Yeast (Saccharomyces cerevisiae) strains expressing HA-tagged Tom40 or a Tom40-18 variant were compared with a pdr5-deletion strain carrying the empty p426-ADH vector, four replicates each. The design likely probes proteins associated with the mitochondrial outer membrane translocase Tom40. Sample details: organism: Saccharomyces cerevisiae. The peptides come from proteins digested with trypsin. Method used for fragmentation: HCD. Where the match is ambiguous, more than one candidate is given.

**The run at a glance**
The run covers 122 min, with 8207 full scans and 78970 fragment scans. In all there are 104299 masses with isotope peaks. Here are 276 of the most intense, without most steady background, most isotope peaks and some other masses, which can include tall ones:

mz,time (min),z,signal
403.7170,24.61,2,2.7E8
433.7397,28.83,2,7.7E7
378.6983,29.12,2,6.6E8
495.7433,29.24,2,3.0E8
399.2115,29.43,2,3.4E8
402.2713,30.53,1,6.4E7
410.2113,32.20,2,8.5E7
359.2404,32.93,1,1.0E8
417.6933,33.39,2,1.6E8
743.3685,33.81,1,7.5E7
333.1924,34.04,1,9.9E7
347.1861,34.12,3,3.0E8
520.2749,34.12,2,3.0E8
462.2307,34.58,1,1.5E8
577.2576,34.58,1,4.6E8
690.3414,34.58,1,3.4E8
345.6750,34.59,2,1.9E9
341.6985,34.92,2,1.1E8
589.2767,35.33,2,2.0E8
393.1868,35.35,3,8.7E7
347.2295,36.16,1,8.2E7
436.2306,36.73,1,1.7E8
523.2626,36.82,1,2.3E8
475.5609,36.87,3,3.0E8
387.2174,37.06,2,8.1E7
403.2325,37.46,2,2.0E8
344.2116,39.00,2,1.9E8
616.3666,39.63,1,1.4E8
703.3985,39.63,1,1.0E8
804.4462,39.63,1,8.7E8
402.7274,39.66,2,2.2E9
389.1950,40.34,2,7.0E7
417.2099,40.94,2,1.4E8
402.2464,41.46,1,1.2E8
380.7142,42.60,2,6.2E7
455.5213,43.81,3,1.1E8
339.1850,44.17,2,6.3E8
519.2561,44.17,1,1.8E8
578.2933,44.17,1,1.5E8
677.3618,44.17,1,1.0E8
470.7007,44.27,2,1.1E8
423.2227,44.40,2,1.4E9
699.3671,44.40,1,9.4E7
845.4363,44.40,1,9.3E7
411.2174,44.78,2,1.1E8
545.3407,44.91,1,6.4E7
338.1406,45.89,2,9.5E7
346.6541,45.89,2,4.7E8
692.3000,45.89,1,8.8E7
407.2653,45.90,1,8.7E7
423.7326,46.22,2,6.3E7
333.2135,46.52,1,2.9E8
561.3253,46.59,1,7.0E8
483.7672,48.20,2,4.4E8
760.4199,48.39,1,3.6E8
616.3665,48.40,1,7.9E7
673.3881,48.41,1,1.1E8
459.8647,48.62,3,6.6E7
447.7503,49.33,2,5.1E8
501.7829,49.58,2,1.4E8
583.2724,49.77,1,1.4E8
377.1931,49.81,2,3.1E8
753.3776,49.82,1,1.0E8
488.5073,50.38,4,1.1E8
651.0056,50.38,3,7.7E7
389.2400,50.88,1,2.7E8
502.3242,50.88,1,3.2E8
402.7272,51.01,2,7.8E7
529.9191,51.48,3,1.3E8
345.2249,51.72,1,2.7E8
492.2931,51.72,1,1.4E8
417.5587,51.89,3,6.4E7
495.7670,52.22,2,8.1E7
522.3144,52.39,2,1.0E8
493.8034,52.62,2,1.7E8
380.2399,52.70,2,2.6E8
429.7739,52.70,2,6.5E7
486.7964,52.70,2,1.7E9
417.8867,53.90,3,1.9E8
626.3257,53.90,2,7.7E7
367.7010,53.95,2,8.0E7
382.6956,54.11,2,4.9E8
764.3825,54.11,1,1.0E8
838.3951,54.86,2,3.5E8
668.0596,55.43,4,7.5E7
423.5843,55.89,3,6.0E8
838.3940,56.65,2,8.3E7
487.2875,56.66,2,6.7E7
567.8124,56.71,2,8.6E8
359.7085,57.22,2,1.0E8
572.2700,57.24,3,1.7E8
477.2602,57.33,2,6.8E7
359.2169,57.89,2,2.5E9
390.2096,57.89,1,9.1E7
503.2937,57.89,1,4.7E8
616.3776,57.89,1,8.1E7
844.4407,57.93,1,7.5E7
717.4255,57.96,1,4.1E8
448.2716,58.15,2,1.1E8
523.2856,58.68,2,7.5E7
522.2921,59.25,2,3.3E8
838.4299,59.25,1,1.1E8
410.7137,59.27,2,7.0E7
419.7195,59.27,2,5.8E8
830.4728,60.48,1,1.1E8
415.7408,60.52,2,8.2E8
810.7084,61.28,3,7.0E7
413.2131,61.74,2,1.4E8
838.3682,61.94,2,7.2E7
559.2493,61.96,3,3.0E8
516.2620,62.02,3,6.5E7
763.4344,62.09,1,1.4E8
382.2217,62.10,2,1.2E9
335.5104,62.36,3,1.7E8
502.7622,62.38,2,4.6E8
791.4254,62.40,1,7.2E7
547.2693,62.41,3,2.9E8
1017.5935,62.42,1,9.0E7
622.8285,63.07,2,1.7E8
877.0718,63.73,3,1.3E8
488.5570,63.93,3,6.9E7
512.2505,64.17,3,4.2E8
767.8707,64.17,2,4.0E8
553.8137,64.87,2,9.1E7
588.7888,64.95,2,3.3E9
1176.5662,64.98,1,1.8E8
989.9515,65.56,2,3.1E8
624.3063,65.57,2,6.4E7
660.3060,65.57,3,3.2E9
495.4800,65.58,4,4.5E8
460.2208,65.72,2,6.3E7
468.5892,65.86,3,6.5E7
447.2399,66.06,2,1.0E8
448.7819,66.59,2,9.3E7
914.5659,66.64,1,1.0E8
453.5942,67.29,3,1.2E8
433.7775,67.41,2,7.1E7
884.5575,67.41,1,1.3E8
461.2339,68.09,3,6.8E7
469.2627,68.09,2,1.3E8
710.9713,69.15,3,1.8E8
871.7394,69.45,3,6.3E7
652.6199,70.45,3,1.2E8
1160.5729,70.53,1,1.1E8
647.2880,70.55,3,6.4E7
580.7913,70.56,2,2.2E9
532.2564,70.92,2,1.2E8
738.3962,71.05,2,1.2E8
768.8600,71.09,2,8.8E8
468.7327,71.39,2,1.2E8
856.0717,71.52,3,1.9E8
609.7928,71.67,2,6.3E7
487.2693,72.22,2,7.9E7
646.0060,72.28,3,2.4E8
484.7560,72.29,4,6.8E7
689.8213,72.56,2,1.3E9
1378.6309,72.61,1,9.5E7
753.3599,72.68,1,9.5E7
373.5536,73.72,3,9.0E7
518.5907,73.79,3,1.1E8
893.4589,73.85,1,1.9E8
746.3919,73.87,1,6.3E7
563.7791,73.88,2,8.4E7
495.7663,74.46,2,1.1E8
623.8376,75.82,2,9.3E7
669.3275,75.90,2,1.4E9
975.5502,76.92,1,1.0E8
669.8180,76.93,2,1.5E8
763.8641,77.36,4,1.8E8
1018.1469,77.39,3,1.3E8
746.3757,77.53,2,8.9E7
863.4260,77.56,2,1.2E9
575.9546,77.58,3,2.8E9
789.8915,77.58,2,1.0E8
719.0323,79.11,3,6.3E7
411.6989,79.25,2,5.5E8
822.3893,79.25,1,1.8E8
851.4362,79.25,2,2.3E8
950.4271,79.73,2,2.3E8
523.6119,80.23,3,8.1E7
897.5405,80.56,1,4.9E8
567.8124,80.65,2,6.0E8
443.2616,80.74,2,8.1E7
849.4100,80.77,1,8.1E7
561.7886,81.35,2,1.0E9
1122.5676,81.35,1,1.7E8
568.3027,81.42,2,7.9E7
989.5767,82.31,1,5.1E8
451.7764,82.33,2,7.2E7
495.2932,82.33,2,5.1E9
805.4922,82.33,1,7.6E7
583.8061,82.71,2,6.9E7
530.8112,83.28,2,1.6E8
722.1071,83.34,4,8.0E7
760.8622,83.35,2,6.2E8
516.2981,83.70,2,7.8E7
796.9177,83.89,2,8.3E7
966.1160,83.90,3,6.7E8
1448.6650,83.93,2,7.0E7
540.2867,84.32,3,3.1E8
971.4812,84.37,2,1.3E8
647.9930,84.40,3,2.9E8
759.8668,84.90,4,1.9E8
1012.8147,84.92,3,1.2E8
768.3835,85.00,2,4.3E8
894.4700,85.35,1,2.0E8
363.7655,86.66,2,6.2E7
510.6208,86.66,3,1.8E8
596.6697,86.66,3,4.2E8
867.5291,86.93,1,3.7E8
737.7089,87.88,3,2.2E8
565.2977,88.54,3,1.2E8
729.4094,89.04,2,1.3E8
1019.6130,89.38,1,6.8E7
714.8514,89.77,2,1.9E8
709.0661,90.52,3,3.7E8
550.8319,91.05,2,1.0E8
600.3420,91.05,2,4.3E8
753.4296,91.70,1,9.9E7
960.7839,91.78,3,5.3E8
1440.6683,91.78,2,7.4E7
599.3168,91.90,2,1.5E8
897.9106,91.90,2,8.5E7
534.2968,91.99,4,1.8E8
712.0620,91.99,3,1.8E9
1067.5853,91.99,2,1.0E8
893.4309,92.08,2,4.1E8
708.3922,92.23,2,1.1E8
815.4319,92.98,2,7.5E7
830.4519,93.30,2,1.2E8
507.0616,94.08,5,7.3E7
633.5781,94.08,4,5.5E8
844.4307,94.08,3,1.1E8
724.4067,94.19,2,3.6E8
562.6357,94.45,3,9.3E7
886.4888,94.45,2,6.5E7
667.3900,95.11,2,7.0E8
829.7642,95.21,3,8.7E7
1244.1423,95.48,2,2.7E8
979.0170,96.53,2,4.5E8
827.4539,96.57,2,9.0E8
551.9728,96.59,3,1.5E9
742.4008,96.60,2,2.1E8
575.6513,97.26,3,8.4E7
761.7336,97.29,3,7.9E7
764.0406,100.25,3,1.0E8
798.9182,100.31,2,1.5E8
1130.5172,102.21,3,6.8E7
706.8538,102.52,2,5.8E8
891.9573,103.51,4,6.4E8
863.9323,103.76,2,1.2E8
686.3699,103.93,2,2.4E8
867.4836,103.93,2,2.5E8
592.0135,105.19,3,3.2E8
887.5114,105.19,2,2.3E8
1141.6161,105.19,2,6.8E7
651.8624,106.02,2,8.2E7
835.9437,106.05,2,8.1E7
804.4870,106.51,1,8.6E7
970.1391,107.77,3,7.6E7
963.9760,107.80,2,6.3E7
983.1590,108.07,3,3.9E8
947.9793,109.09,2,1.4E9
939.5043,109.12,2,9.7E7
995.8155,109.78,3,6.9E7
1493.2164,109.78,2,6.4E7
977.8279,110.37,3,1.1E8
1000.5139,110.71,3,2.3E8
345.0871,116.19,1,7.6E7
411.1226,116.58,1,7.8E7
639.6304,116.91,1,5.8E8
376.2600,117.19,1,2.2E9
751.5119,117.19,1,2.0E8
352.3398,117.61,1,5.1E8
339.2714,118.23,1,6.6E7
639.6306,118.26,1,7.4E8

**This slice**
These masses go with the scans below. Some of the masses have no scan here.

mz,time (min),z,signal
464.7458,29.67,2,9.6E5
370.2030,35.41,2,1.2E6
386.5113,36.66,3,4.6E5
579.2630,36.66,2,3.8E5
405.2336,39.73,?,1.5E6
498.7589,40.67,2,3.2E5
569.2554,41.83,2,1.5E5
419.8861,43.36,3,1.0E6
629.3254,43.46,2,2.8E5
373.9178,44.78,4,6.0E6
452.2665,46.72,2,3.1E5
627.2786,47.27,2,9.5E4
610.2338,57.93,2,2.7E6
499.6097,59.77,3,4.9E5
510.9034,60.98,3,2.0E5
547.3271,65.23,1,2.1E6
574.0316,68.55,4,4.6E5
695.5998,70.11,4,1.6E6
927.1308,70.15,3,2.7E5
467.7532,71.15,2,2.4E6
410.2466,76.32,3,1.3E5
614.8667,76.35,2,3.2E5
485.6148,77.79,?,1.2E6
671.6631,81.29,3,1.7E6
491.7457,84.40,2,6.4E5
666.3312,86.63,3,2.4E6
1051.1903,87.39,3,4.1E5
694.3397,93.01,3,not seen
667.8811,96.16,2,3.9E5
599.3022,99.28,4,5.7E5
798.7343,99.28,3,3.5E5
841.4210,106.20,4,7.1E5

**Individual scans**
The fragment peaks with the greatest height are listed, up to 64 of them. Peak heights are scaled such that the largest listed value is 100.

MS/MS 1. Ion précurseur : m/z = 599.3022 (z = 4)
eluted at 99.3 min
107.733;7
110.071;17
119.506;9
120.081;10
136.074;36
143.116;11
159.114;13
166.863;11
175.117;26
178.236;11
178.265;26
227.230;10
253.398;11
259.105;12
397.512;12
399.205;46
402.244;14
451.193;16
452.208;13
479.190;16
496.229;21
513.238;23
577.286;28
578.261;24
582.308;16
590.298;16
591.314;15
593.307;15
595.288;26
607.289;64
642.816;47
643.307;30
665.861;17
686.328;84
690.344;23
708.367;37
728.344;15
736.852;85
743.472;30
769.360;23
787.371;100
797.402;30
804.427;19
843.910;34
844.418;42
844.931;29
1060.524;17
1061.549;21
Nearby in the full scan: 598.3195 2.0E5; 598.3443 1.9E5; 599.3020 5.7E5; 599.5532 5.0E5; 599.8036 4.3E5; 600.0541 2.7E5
Labelled peaks: imm(H) (110.07) | imm(F) (120.08) | imm(Y) (136.07) | y1 (175.12) | b2-NH3 (259.11) | y6 2+ (399.21) | b4-NH3 (479.19) | b4 (496.23) | y8-H2O 2+ (513.24) | b5-H2O (577.29) | b5-NH3 (578.26) | b5 (595.29) | y10 2+ (607.29) | y11 2+ (642.82) | y5-NH3 (643.31) | y12 2+ (686.33) | b6 (708.37) | y13-NH3 2+ (728.34) | y13 2+ (736.85) | y14 2+ (787.37) | y6 (797.40) | b7-NH3 (804.43) | y15 2+ (843.91) | y15 2+ M+1 (844.42)
What it could be:
  QFGYVILTTSAGIMDHEEARR	confident, 99%

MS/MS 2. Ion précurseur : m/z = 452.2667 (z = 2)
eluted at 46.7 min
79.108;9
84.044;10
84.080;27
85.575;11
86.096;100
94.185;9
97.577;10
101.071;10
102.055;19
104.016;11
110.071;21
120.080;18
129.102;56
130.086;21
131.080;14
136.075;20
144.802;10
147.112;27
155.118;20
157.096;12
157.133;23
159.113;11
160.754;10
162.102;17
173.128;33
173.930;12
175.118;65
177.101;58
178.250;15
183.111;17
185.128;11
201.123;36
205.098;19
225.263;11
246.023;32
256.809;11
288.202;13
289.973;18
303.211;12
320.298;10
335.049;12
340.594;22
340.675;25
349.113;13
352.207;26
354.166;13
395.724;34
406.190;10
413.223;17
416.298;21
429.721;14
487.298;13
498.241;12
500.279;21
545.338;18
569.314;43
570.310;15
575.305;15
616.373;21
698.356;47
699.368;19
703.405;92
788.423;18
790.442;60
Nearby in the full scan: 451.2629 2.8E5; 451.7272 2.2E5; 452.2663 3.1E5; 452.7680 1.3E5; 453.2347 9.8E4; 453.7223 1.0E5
Labelled peaks: imm(E-H2O) (84.04) | imm(K-NH3) (84.08) | imm(L/I) (86.10) | imm(E) (102.06) | y1-H2O (129.10) | y1-NH3 (130.09) | y1 (147.11) | a2 (173.13) | b2-H2O (183.11) | b2 (201.12) | y2 (303.21) | y6 2+ (352.21) | y7 2+ (395.72) | y3 (416.30) | y4 (545.34) | y5 (616.37) | y6 (703.41) | y7 (790.44)
What it could be:
  LSSAELRK	confident, 99%

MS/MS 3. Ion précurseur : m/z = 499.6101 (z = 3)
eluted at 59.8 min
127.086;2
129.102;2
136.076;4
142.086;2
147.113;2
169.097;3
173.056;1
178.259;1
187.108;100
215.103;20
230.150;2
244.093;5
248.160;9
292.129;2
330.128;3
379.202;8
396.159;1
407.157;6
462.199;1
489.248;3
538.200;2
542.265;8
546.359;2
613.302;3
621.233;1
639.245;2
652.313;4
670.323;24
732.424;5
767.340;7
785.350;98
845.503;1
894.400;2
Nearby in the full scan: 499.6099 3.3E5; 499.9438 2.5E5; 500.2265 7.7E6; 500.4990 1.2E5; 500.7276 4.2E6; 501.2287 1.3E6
Labelled peaks: y1-H2O (129.10) | imm(Y) (136.08) | y1 (147.11) | b4 (489.25) | y5 (546.36) | b5 (652.31) | y7 (732.42) | y8 (845.50)
What it could be:
  KC[+71.0371]SVYIGEGTLKK	fairly confident, 90%
Probably mixed in: DVDGAYMTK/2 at m/z 500.23, with b2 (215.10) | y2 (248.16) | b3 (330.13) | y3 (379.20) | y4 (542.27) | y5 (613.30) | y6 (670.32) | y7 (785.35)

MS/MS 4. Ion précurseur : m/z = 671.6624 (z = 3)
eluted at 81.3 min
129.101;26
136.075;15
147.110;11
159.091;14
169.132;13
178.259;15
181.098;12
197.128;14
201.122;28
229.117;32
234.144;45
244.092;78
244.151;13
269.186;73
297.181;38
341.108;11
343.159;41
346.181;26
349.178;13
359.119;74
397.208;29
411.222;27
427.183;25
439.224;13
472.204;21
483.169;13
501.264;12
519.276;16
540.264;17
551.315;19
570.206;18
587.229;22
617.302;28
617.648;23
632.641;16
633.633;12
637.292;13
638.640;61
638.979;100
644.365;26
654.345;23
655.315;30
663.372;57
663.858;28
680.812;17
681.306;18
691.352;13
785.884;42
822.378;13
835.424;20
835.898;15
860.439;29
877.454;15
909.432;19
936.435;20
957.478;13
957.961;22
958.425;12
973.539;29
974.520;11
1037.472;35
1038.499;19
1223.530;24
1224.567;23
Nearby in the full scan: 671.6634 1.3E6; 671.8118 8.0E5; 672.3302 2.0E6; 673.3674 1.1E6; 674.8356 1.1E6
Labelled peaks: y1-H2O (129.10) | y1 (147.11) | imm(W) (159.09) | a2 (169.13) | b2 (197.13) | y2 (234.14) | y3 (349.18) | y5-H2O (501.26) | y5 (519.28) | y17 3+ (638.64) | y17 3+ M+1 (638.98) | y12 2+ (680.81) | y14 2+ (785.88) | y8 (822.38) | y15 2+ (835.42) | y9 (936.44) | y10 (1037.47) | y11 (1223.53)
What it could be:
  VPM[+15.9949]VPIHWTNSSEGIDSK	confident, 99%

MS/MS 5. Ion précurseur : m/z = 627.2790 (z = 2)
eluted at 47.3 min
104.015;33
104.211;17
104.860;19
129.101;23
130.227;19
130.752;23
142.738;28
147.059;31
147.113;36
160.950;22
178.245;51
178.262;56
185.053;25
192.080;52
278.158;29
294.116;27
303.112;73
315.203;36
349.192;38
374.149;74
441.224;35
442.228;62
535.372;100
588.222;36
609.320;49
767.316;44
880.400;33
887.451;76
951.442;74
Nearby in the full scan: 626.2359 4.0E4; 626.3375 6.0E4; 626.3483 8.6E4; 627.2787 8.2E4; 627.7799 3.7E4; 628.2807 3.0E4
Labelled peaks: y1-H2O (129.10) | a1 (147.06) | y1 (147.11) | b2 (303.11) | b3 (374.15) | y6 (767.32) | y7 (880.40) | y8-CH4SO (887.45) | y8 (951.44)
What it could be:
  C[+71.0371]QALTENEM[+15.9949]K	fairly confident, 90%

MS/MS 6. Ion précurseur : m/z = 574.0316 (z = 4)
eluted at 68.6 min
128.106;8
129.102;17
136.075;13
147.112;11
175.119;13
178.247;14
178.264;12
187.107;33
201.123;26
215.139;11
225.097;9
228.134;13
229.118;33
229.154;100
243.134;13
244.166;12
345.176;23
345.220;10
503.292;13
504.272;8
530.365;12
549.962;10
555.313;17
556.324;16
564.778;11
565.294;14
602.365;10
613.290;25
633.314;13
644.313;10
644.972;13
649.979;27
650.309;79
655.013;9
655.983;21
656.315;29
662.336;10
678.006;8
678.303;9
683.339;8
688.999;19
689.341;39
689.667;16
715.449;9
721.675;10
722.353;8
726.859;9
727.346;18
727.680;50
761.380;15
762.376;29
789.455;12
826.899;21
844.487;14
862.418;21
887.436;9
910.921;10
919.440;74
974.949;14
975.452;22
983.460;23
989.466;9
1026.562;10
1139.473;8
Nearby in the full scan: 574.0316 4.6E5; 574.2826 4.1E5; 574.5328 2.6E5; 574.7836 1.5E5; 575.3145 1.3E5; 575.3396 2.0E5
Labelled peaks: imm(Y) (136.08) | y1 (175.12) | a2 (201.12) | b2 (229.12) | y4 (504.27) | y15 3+ (613.29) | y5 (633.31) | y16 3+ (655.98) | y16 3+ M+1 (656.32) | y10 2+ (662.34) | y17 3+ (689.00) | y11 2+ (726.86) | y18 3+ (727.35) | y6 (761.38) | y12 2+ (762.38) | y13 2+ (826.90) | y14 2+ (862.42) | y15-NH3 2+ (910.92) | y15 2+ (919.44) | y16-NH3 2+ (974.95) | y16-NH3 2+ M+1 (975.45) | y16 2+ (983.46)
What it could be:
  LDVQNAEAERDKYQEESLR	confident, 99%

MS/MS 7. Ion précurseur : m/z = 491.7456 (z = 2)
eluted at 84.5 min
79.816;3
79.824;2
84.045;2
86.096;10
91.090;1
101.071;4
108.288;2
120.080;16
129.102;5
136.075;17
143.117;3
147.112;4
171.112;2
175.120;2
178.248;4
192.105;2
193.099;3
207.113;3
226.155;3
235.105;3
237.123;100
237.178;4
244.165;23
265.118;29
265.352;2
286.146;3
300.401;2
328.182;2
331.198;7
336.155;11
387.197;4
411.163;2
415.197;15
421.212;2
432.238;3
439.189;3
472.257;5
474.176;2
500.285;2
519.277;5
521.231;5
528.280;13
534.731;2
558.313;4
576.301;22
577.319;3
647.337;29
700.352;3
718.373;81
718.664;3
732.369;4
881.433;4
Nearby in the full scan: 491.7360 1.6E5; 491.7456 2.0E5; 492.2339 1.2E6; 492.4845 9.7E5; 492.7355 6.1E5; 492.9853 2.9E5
Labelled peaks: y1-H2O (129.10) | imm(Y) (136.08) | y1 (147.11) | int YA-CO (207.11) | y2-H2O (226.16) | int YA (235.11) | a2 (237.12) | y2 (244.17) | b2 (265.12) | y3 (331.20) | b3 (336.16) | y5 (519.28) | y6 (576.30) | y7 (647.34) | y8 (718.37) | y9 (881.43)
What it could be:
  TYAAGSTSPK	confident, 99%

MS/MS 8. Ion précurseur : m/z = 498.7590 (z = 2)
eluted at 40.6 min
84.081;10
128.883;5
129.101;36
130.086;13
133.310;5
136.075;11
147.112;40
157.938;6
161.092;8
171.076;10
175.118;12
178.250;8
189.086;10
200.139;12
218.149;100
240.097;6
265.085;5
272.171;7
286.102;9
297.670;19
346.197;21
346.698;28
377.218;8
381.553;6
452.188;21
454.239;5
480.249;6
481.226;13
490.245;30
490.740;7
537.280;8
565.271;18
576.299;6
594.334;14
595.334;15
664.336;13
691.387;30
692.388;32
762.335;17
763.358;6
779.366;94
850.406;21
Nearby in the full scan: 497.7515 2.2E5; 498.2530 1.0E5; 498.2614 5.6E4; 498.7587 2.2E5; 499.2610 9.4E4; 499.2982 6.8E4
Labelled peaks: imm(K-NH3) (84.08) | y1-H2O (129.10) | y1-NH3 (130.09) | y1 (147.11) | y2-H2O (200.14) | y2 (218.15) | prec-NH3 2+ (490.25) | b6 (664.34) | b7-NH3 (762.34) | b7 (779.37) | b8 (850.41)
What it could be:
  KHPETADAK	fairly confident, 85%

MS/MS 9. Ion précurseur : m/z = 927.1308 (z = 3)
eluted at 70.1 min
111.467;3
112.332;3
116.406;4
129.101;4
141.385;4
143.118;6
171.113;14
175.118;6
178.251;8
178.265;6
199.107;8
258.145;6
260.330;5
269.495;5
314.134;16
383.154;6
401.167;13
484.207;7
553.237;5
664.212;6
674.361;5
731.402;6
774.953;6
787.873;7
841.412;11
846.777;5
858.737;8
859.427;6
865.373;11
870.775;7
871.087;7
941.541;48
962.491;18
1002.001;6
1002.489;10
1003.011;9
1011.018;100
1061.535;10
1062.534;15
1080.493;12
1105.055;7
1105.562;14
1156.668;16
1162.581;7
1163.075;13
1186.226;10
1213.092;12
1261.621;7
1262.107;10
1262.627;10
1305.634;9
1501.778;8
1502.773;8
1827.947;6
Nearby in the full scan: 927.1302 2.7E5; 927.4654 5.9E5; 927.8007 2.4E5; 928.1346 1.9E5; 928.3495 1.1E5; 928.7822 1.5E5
Labelled peaks: a2 (143.12) | b2 (171.11) | y1 (175.12) | int PT (199.11) | b3 (258.15) | int PTD (314.13) | int SPTD (401.17) | y6 (731.40) | y23 3+ (841.41) | y8 (941.54) | y17 2+ (962.49) | y18 2+ (1011.02) | y19 2+ (1061.54) | y20 2+ (1105.06) | y20 2+ M+1 (1105.56) | y10 (1156.67) | y21 2+ (1162.58) | y21 2+ M+1 (1163.08) | y22 2+ (1213.09) | y23 2+ (1261.62) | y13 (1501.78) | y13 M+1 (1502.77)
What it could be:
  AVSPTDSTPPSTHTEDSKPISEINLR	confident, 99%

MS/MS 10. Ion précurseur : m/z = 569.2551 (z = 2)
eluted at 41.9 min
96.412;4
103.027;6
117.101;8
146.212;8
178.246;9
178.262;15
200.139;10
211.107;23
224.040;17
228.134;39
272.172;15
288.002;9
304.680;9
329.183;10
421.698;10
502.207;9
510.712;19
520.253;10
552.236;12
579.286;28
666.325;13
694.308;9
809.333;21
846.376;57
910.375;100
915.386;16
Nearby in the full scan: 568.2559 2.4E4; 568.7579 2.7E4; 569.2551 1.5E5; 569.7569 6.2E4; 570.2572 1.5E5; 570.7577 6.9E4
Labelled peaks: a2 (200.14) | b2-NH3 (211.11) | b2 (228.13) | y2 (272.17) | b3 (329.18) | y8-H2O 2+ (510.71) | y4 (520.25) | y5 (694.31) | y6 (809.33) | y7-CH4SO (846.38) | y7 (910.38)
What it could be:
  VQTDC[+71.0371]TM[+15.9949]PR	fairly confident, 90%

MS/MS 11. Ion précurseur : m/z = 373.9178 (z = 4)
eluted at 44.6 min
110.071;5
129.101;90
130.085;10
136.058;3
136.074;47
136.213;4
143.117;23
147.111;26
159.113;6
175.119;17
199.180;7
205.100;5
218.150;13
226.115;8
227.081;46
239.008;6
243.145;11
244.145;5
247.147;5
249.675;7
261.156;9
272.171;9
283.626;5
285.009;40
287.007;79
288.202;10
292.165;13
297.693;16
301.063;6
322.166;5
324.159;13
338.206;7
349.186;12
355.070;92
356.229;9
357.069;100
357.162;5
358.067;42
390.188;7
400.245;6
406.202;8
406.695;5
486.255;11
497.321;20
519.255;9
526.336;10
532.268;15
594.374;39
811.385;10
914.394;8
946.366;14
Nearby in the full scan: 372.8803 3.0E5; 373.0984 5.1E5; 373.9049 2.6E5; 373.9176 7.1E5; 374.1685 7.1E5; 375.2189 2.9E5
Labelled peaks: nothing assigned
What it could be: none found

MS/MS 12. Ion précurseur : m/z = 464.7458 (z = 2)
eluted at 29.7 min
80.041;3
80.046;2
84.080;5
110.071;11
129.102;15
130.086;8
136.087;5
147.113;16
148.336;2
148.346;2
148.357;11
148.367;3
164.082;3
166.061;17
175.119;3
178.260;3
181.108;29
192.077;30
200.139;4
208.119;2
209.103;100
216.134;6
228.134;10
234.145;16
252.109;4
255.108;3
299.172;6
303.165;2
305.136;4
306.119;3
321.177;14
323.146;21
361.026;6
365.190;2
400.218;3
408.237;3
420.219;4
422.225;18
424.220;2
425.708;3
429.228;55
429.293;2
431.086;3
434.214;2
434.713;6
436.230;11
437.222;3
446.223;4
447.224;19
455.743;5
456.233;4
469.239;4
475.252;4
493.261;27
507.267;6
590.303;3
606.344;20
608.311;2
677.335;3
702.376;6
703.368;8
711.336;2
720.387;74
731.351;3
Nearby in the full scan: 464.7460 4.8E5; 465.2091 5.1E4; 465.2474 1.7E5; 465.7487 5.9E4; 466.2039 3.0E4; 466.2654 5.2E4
Labelled peaks: imm(K-NH3) (84.08) | imm(H) (110.07) | y1-H2O (129.10) | y1-NH3 (130.09) | y1 (147.11) | a2 (181.11) | int NI-CO (200.14) | b2 (209.10) | y2-H2O (216.13) | int NI (228.13) | y2 (234.15) | int HN (252.11) | int NIA (299.17) | y3-H2O (303.17) | b3-H2O (305.14) | b3-NH3 (306.12) | y3 (321.18) | b3 (323.15) | int HNI (365.19) | int NIAT (400.22) | a4 (408.24) | y8-H2O 2+ (420.22) | y4 (422.23) | y8 2+ (429.23) | b4 (436.23) | prec-H2O 2+ (455.74) | prec-NH3 2+ (456.23) | y5-H2O (475.25) | y5 (493.26) | b5 (507.27) | b6-H2O (590.30) | y6 (606.34) | b6 (608.31) | b7-H2O (677.34) | y7-H2O (702.38) | y7-NH3 (703.37) | y7 (720.39)
What it could be:
  AHNIATSSK	confident, 99%

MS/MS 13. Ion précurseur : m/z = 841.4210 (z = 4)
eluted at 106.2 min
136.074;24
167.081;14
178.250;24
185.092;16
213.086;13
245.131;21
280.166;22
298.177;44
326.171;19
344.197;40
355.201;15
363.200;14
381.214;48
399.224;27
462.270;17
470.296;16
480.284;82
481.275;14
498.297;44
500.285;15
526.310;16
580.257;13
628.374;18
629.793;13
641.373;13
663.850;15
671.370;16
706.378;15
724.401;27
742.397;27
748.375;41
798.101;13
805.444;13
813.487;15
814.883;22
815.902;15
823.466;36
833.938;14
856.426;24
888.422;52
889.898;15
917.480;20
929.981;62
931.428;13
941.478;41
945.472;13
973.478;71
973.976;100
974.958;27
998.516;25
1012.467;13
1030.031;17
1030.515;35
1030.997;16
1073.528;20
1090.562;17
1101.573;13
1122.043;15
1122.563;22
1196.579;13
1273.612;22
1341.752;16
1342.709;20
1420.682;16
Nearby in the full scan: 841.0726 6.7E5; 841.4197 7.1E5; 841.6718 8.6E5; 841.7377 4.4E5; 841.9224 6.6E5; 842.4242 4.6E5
Labelled peaks: imm(Y) (136.07) | y6-H2O 2+ (363.20) | y4 (500.29) | b11 2+ (580.26) | y5 (628.37) | b12 2+ (629.79) | y8 (917.48) | y17 2+ (929.98) | b10 (1012.47) | y10 (1101.57) | y13 (1420.68)
What it could be:
  TADKFASAGYM[+15.9949]VFVPDILFGDAISSDKPIDR	fairly confident, 90%

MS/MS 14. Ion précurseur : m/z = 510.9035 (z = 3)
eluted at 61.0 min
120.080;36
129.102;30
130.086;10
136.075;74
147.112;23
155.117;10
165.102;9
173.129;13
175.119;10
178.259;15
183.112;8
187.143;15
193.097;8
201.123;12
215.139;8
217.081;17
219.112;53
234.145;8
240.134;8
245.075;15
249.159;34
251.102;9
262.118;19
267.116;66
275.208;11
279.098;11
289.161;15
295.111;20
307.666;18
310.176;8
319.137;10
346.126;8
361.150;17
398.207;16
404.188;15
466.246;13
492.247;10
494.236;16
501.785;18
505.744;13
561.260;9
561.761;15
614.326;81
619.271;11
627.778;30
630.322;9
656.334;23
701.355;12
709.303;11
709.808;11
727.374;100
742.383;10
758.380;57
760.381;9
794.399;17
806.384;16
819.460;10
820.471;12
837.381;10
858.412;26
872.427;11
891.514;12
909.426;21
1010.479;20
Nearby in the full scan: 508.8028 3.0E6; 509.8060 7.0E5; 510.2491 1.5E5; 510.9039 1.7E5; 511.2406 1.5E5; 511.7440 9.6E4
Labelled peaks: imm(F) (120.08) | y1-H2O (129.10) | y1-NH3 (130.09) | imm(Y) (136.08) | y1 (147.11) | a2 (249.16) | y2 (275.21) | int DET (346.13) | y8 2+ (505.74) | y9-H2O 2+ (561.26) | y10-NH3 2+ (619.27) | y10 2+ (627.78) | y11 2+ (709.30) | y11 2+ M+1 (709.81) | y6 (794.40) | y7 (909.43) | y8 (1010.48)
What it could be:
  LYDETDEDFQKK	confident, 99%

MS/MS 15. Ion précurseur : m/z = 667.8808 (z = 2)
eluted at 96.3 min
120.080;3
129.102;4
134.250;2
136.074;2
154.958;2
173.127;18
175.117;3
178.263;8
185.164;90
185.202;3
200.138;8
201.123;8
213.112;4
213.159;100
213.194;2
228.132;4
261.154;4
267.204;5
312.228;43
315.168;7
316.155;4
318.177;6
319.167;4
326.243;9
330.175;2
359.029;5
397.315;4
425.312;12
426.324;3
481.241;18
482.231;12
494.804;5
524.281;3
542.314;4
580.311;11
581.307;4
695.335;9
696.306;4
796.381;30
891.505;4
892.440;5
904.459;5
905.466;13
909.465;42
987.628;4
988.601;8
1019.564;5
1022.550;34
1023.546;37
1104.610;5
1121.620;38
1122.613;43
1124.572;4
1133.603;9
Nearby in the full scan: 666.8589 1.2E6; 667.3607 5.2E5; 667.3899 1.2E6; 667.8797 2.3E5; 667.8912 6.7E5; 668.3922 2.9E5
Labelled peaks: y1-H2O (129.10) | imm(Y) (136.07) | a2 (185.16) | b2 (213.16) | y2 (261.15) | b3 (312.23) | y3 (318.18) | int IVI (326.24) | a4 (397.32) | b4 (425.31) | y4 (481.24) | y5 (580.31) | y6 (695.34) | y7 (796.38) | y8-NH3 (892.44) | y8 (909.47) | y9 (1022.55) | y9 M+1 (1023.55) | y10 (1121.62)
What it could be:
  VIVILTDVYGNK picked at isotope +1	tentative, 45%

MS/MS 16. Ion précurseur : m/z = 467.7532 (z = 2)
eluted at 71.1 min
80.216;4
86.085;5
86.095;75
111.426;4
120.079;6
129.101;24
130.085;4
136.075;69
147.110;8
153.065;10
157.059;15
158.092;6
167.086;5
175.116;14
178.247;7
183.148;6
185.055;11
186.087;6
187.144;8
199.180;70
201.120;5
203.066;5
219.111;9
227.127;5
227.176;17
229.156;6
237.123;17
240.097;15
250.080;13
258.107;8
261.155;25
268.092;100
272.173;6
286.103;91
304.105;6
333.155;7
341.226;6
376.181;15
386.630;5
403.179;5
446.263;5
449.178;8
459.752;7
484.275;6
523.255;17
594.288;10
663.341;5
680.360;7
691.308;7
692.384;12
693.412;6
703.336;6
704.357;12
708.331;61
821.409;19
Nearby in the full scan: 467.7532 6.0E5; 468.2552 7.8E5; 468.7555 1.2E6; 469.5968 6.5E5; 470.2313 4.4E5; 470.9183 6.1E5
Labelled peaks: imm(L/I) (86.10) | imm(F) (120.08) | y1-H2O (129.10) | y1-NH3 (130.09) | y1 (147.11) | a2 (199.18) | b2 (227.18) | y2 (261.16) | int NAF (333.16) | y3 (376.18) | y4 (523.26) | y5 (594.29) | y6-NH3 (691.31) | y6 (708.33) | y7 (821.41)
What it could be:
  ILNAFDNK	confident, 99%

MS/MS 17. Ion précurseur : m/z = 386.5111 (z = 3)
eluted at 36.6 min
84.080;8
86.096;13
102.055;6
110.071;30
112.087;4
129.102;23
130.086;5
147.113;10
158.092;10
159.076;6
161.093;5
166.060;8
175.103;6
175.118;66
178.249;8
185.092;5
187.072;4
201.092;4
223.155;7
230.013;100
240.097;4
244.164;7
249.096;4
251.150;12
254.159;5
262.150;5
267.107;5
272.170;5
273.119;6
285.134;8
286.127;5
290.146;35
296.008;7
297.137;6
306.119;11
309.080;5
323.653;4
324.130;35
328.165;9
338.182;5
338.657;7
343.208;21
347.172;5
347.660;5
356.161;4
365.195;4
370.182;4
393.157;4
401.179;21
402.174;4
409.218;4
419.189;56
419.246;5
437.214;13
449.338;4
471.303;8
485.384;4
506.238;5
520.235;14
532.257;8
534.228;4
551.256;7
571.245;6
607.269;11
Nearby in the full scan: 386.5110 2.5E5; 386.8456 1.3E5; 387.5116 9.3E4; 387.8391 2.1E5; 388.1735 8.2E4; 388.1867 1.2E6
Labelled peaks: imm(L/I) (86.10) | imm(E) (102.06) | imm(H) (110.07) | imm(R-NH3) (112.09) | y1-NH3 (158.09) | a2 (159.08) | y1 (175.12) | b2 (187.07) | y3-H2O 2+ (201.09) | int HI-CO (223.16) | int EH-H2O (249.10) | int HI (251.15) | int EH (267.11) | y2-NH3 (273.12) | y2 (290.15) | b3-H2O (306.12) | b3 (324.13) | int HIN (365.20) | y3-H2O (401.18) | a4 (409.22) | y3 (419.19) | b4 (437.21) | y4 (520.24) | b5-NH3 (534.23) | b5 (551.26) | y5 (607.27)
What it could be:
  GEHINSTEDR	confident, 99%

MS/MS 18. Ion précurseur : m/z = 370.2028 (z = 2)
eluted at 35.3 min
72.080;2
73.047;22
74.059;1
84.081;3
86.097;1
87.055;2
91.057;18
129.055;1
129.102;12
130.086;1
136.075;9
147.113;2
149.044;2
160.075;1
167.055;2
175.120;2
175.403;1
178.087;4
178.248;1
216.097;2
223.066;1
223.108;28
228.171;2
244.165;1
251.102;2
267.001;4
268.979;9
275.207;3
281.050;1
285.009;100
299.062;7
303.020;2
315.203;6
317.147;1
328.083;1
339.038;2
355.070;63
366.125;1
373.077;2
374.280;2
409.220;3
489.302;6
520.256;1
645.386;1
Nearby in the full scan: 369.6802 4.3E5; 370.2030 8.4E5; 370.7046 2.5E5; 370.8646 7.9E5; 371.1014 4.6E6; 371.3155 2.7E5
Labelled peaks: imm(V) (72.08) | imm(T) (74.06) | imm(K-NH3) (84.08) | y2 (223.11) | b2 (228.17) | b3 (315.20)
What it could be:
  KVSTTGF	leaning, 75%

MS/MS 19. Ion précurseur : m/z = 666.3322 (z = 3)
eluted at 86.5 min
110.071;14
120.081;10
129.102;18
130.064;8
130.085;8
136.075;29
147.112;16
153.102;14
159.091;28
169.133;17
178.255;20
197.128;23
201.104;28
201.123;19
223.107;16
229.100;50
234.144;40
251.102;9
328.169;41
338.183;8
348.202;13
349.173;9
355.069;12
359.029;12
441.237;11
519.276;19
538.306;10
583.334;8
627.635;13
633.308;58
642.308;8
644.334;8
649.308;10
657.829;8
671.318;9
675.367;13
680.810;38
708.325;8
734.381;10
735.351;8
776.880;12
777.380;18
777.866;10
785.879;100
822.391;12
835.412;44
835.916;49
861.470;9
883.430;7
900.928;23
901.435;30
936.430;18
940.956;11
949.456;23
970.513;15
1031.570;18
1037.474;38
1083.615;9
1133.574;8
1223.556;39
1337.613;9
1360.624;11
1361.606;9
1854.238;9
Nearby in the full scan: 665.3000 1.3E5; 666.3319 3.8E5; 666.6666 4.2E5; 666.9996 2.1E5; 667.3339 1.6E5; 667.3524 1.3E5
Relative to scan 4, this peptide measures about 15.99 Da lighter. Recurring here: scan 4's y5, y8, y9, y10, y11, y12 2+, y14 2+ and y15 2+. Shifted by that mass, divided by the ion's charge: that scan's y17 3+ to 633.31.
Labelled peaks: imm(H) (110.07) | y1-H2O (129.10) | y1-NH3 (130.09) | y1 (147.11) | imm(W) (159.09) | a2 (169.13) | b2 (197.13) | int PM-CO (201.10) | int PM (229.10) | y2 (234.14) | b3 (328.17) | int PIH (348.20) | y3 (349.17) | y5 (519.28) | int PMVPI (538.31) | y17 3+ (633.31) | int PMVPIH (675.37) | y12 2+ (680.81) | y7 (735.35) | y14-H2O 2+ (776.88) | y14-H2O 2+ M+1 (777.38) | y14 2+ (785.88) | y8 (822.39) | y15 2+ (835.41) | y15 2+ M+1 (835.92) | y16 2+ (900.93) | y16 2+ M+1 (901.44) | y9 (936.43) | y17 2+ (949.46) | y10 (1037.47) | y11 (1223.56) | y12 (1360.62)
What it could be:
  VPMVPIHWTNSSEGIDSK	confident, 99%

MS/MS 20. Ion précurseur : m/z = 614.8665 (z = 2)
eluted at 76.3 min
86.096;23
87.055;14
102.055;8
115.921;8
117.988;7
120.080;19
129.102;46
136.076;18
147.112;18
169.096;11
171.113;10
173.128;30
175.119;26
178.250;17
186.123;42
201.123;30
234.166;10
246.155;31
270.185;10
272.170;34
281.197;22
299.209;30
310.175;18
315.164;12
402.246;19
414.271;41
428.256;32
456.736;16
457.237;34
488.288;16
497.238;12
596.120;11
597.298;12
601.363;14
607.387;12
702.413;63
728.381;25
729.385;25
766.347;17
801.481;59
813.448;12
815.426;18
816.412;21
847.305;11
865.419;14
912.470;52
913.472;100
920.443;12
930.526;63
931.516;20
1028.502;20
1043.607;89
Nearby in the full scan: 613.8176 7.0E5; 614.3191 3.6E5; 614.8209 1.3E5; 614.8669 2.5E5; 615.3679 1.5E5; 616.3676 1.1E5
Labelled peaks: imm(L/I) (86.10) | imm(E) (102.06) | b2-NH3 (169.10) | y1 (175.12) | b2 (186.12) | y2 (246.16) | b3-H2O (281.20) | b3 (299.21) | b4 (428.26) | y4 (488.29) | y5 (601.36) | y6 (702.41) | y7 (801.48) | y8 (930.53) | y9 (1043.61)
What it could be:
  GKLEVTIIEAR	confident, 99%

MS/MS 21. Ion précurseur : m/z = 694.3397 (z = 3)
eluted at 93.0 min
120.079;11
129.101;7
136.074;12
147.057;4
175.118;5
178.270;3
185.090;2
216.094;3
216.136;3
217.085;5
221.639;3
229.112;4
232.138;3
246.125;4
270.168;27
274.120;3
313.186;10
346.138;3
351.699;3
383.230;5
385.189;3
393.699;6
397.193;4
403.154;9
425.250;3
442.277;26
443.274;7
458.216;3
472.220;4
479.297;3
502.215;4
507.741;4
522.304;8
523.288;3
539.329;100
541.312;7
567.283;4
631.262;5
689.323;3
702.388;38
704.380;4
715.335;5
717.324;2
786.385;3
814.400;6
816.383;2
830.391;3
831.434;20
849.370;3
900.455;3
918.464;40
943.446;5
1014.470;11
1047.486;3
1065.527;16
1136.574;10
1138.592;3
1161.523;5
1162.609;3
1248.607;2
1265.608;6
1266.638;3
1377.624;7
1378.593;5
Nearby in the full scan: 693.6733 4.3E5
Labelled peaks: nothing assigned
What it could be: unknown

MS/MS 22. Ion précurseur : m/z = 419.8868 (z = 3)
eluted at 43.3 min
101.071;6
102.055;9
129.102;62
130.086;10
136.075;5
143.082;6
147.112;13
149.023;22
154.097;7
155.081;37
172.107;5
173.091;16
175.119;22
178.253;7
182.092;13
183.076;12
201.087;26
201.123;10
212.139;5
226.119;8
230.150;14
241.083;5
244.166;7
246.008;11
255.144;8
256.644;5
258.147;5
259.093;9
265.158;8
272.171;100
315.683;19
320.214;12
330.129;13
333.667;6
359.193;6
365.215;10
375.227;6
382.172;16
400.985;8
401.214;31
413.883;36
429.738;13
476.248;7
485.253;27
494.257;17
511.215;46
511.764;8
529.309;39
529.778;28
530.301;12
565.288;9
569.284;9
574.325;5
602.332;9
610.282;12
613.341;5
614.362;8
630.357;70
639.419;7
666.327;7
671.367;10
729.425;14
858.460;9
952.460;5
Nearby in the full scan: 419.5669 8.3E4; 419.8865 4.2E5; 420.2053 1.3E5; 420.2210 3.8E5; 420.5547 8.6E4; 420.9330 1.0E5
Labelled peaks: a1 (101.07) | imm(E) (102.06) | int AA (143.08) | a2 (172.11) | int AE-CO (173.09) | y1 (175.12) | b2-H2O (182.09) | b2-NH3 (183.08) | int AE (201.09) | int VT (201.12) | int TK-H2O (212.14) | int TK (230.15) | int EE-H2O (241.08) | y2-NH3 (255.14) | y4-NH3 2+ (256.64) | int KE (258.15) | int EE (259.09) | y4 2+ (265.16) | y2 (272.17) | y5 2+ (315.68) | int AEE (330.13) | int TKE (359.19) | y6 2+ (365.22) | b4-H2O (382.17) | y3 (401.21) | prec-H2O 3+ (413.88) | y7 2+ (429.74) | y8-H2O 2+ (485.25) | y8 2+ (494.26) | b5-H2O (511.22) | y4 (529.31) | y9 2+ (529.78) | b6-H2O (610.28) | y5 (630.36) | y6 (729.43) | y7 (858.46)
What it could be:
  QAAEEVTKEPR	confident, 99%

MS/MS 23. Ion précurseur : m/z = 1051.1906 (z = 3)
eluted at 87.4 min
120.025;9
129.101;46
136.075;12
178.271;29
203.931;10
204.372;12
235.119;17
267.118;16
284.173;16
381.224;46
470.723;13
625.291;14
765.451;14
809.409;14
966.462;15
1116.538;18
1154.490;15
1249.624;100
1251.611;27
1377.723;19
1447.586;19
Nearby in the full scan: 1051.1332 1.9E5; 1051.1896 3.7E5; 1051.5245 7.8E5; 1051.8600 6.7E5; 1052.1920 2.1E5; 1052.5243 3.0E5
Labelled peaks: y1-H2O (129.10) | imm(Y) (136.08) | int PH (235.12) | y2 (284.17) | y3 (381.22) | y8 (966.46) | b10 (1116.54) | y11 (1249.62) | y12 (1377.72)
What it could be:
  STYQESLHGISEDLTLKPVSSATYYPHK	tentative, 60%

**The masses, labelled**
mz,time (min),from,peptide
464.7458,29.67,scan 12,AHNIATSSK
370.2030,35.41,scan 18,KVSTTGF (uncertain)
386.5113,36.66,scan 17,GEHINSTEDR
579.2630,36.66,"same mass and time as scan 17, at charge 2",GEHINSTEDR
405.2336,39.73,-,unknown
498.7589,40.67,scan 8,KHPETADAK
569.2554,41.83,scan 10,VQTDC[+71.0371]TM[+15.9949]PR
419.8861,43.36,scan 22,QAAEEVTKEPR
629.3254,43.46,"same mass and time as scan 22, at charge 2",QAAEEVTKEPR
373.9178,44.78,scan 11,unknown
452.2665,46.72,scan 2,LSSAELRK
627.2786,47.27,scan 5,C[+71.0371]QALTENEM[+15.9949]K
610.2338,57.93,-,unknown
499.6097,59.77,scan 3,KC[+71.0371]SVYIGEGTLKK
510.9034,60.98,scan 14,LYDETDEDFQKK
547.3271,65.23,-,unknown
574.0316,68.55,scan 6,LDVQNAEAERDKYQEESLR
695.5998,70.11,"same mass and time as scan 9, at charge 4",AVSPTDSTPPSTHTEDSKPISEINLR
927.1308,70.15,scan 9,AVSPTDSTPPSTHTEDSKPISEINLR
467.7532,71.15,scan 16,ILNAFDNK
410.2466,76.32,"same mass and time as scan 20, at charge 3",GKLEVTIIEAR
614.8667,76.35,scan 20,GKLEVTIIEAR
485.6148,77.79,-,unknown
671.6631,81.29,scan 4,VPM[+15.9949]VPIHWTNSSEGIDSK
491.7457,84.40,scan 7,TYAAGSTSPK
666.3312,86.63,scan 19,VPMVPIHWTNSSEGIDSK
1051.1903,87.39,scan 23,STYQESLHGISEDLTLKPVSSATYYPHK (uncertain)
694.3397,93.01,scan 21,unknown
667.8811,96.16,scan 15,VIVILTDVYGNK picked at isotope +1 (only a guess)
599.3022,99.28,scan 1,QFGYVILTTSAGIMDHEEARR
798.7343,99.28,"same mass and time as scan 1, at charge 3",QFGYVILTTSAGIMDHEEARR
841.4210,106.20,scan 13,TADKFASAGYM[+15.9949]VFVPDILFGDAISSDKPIDR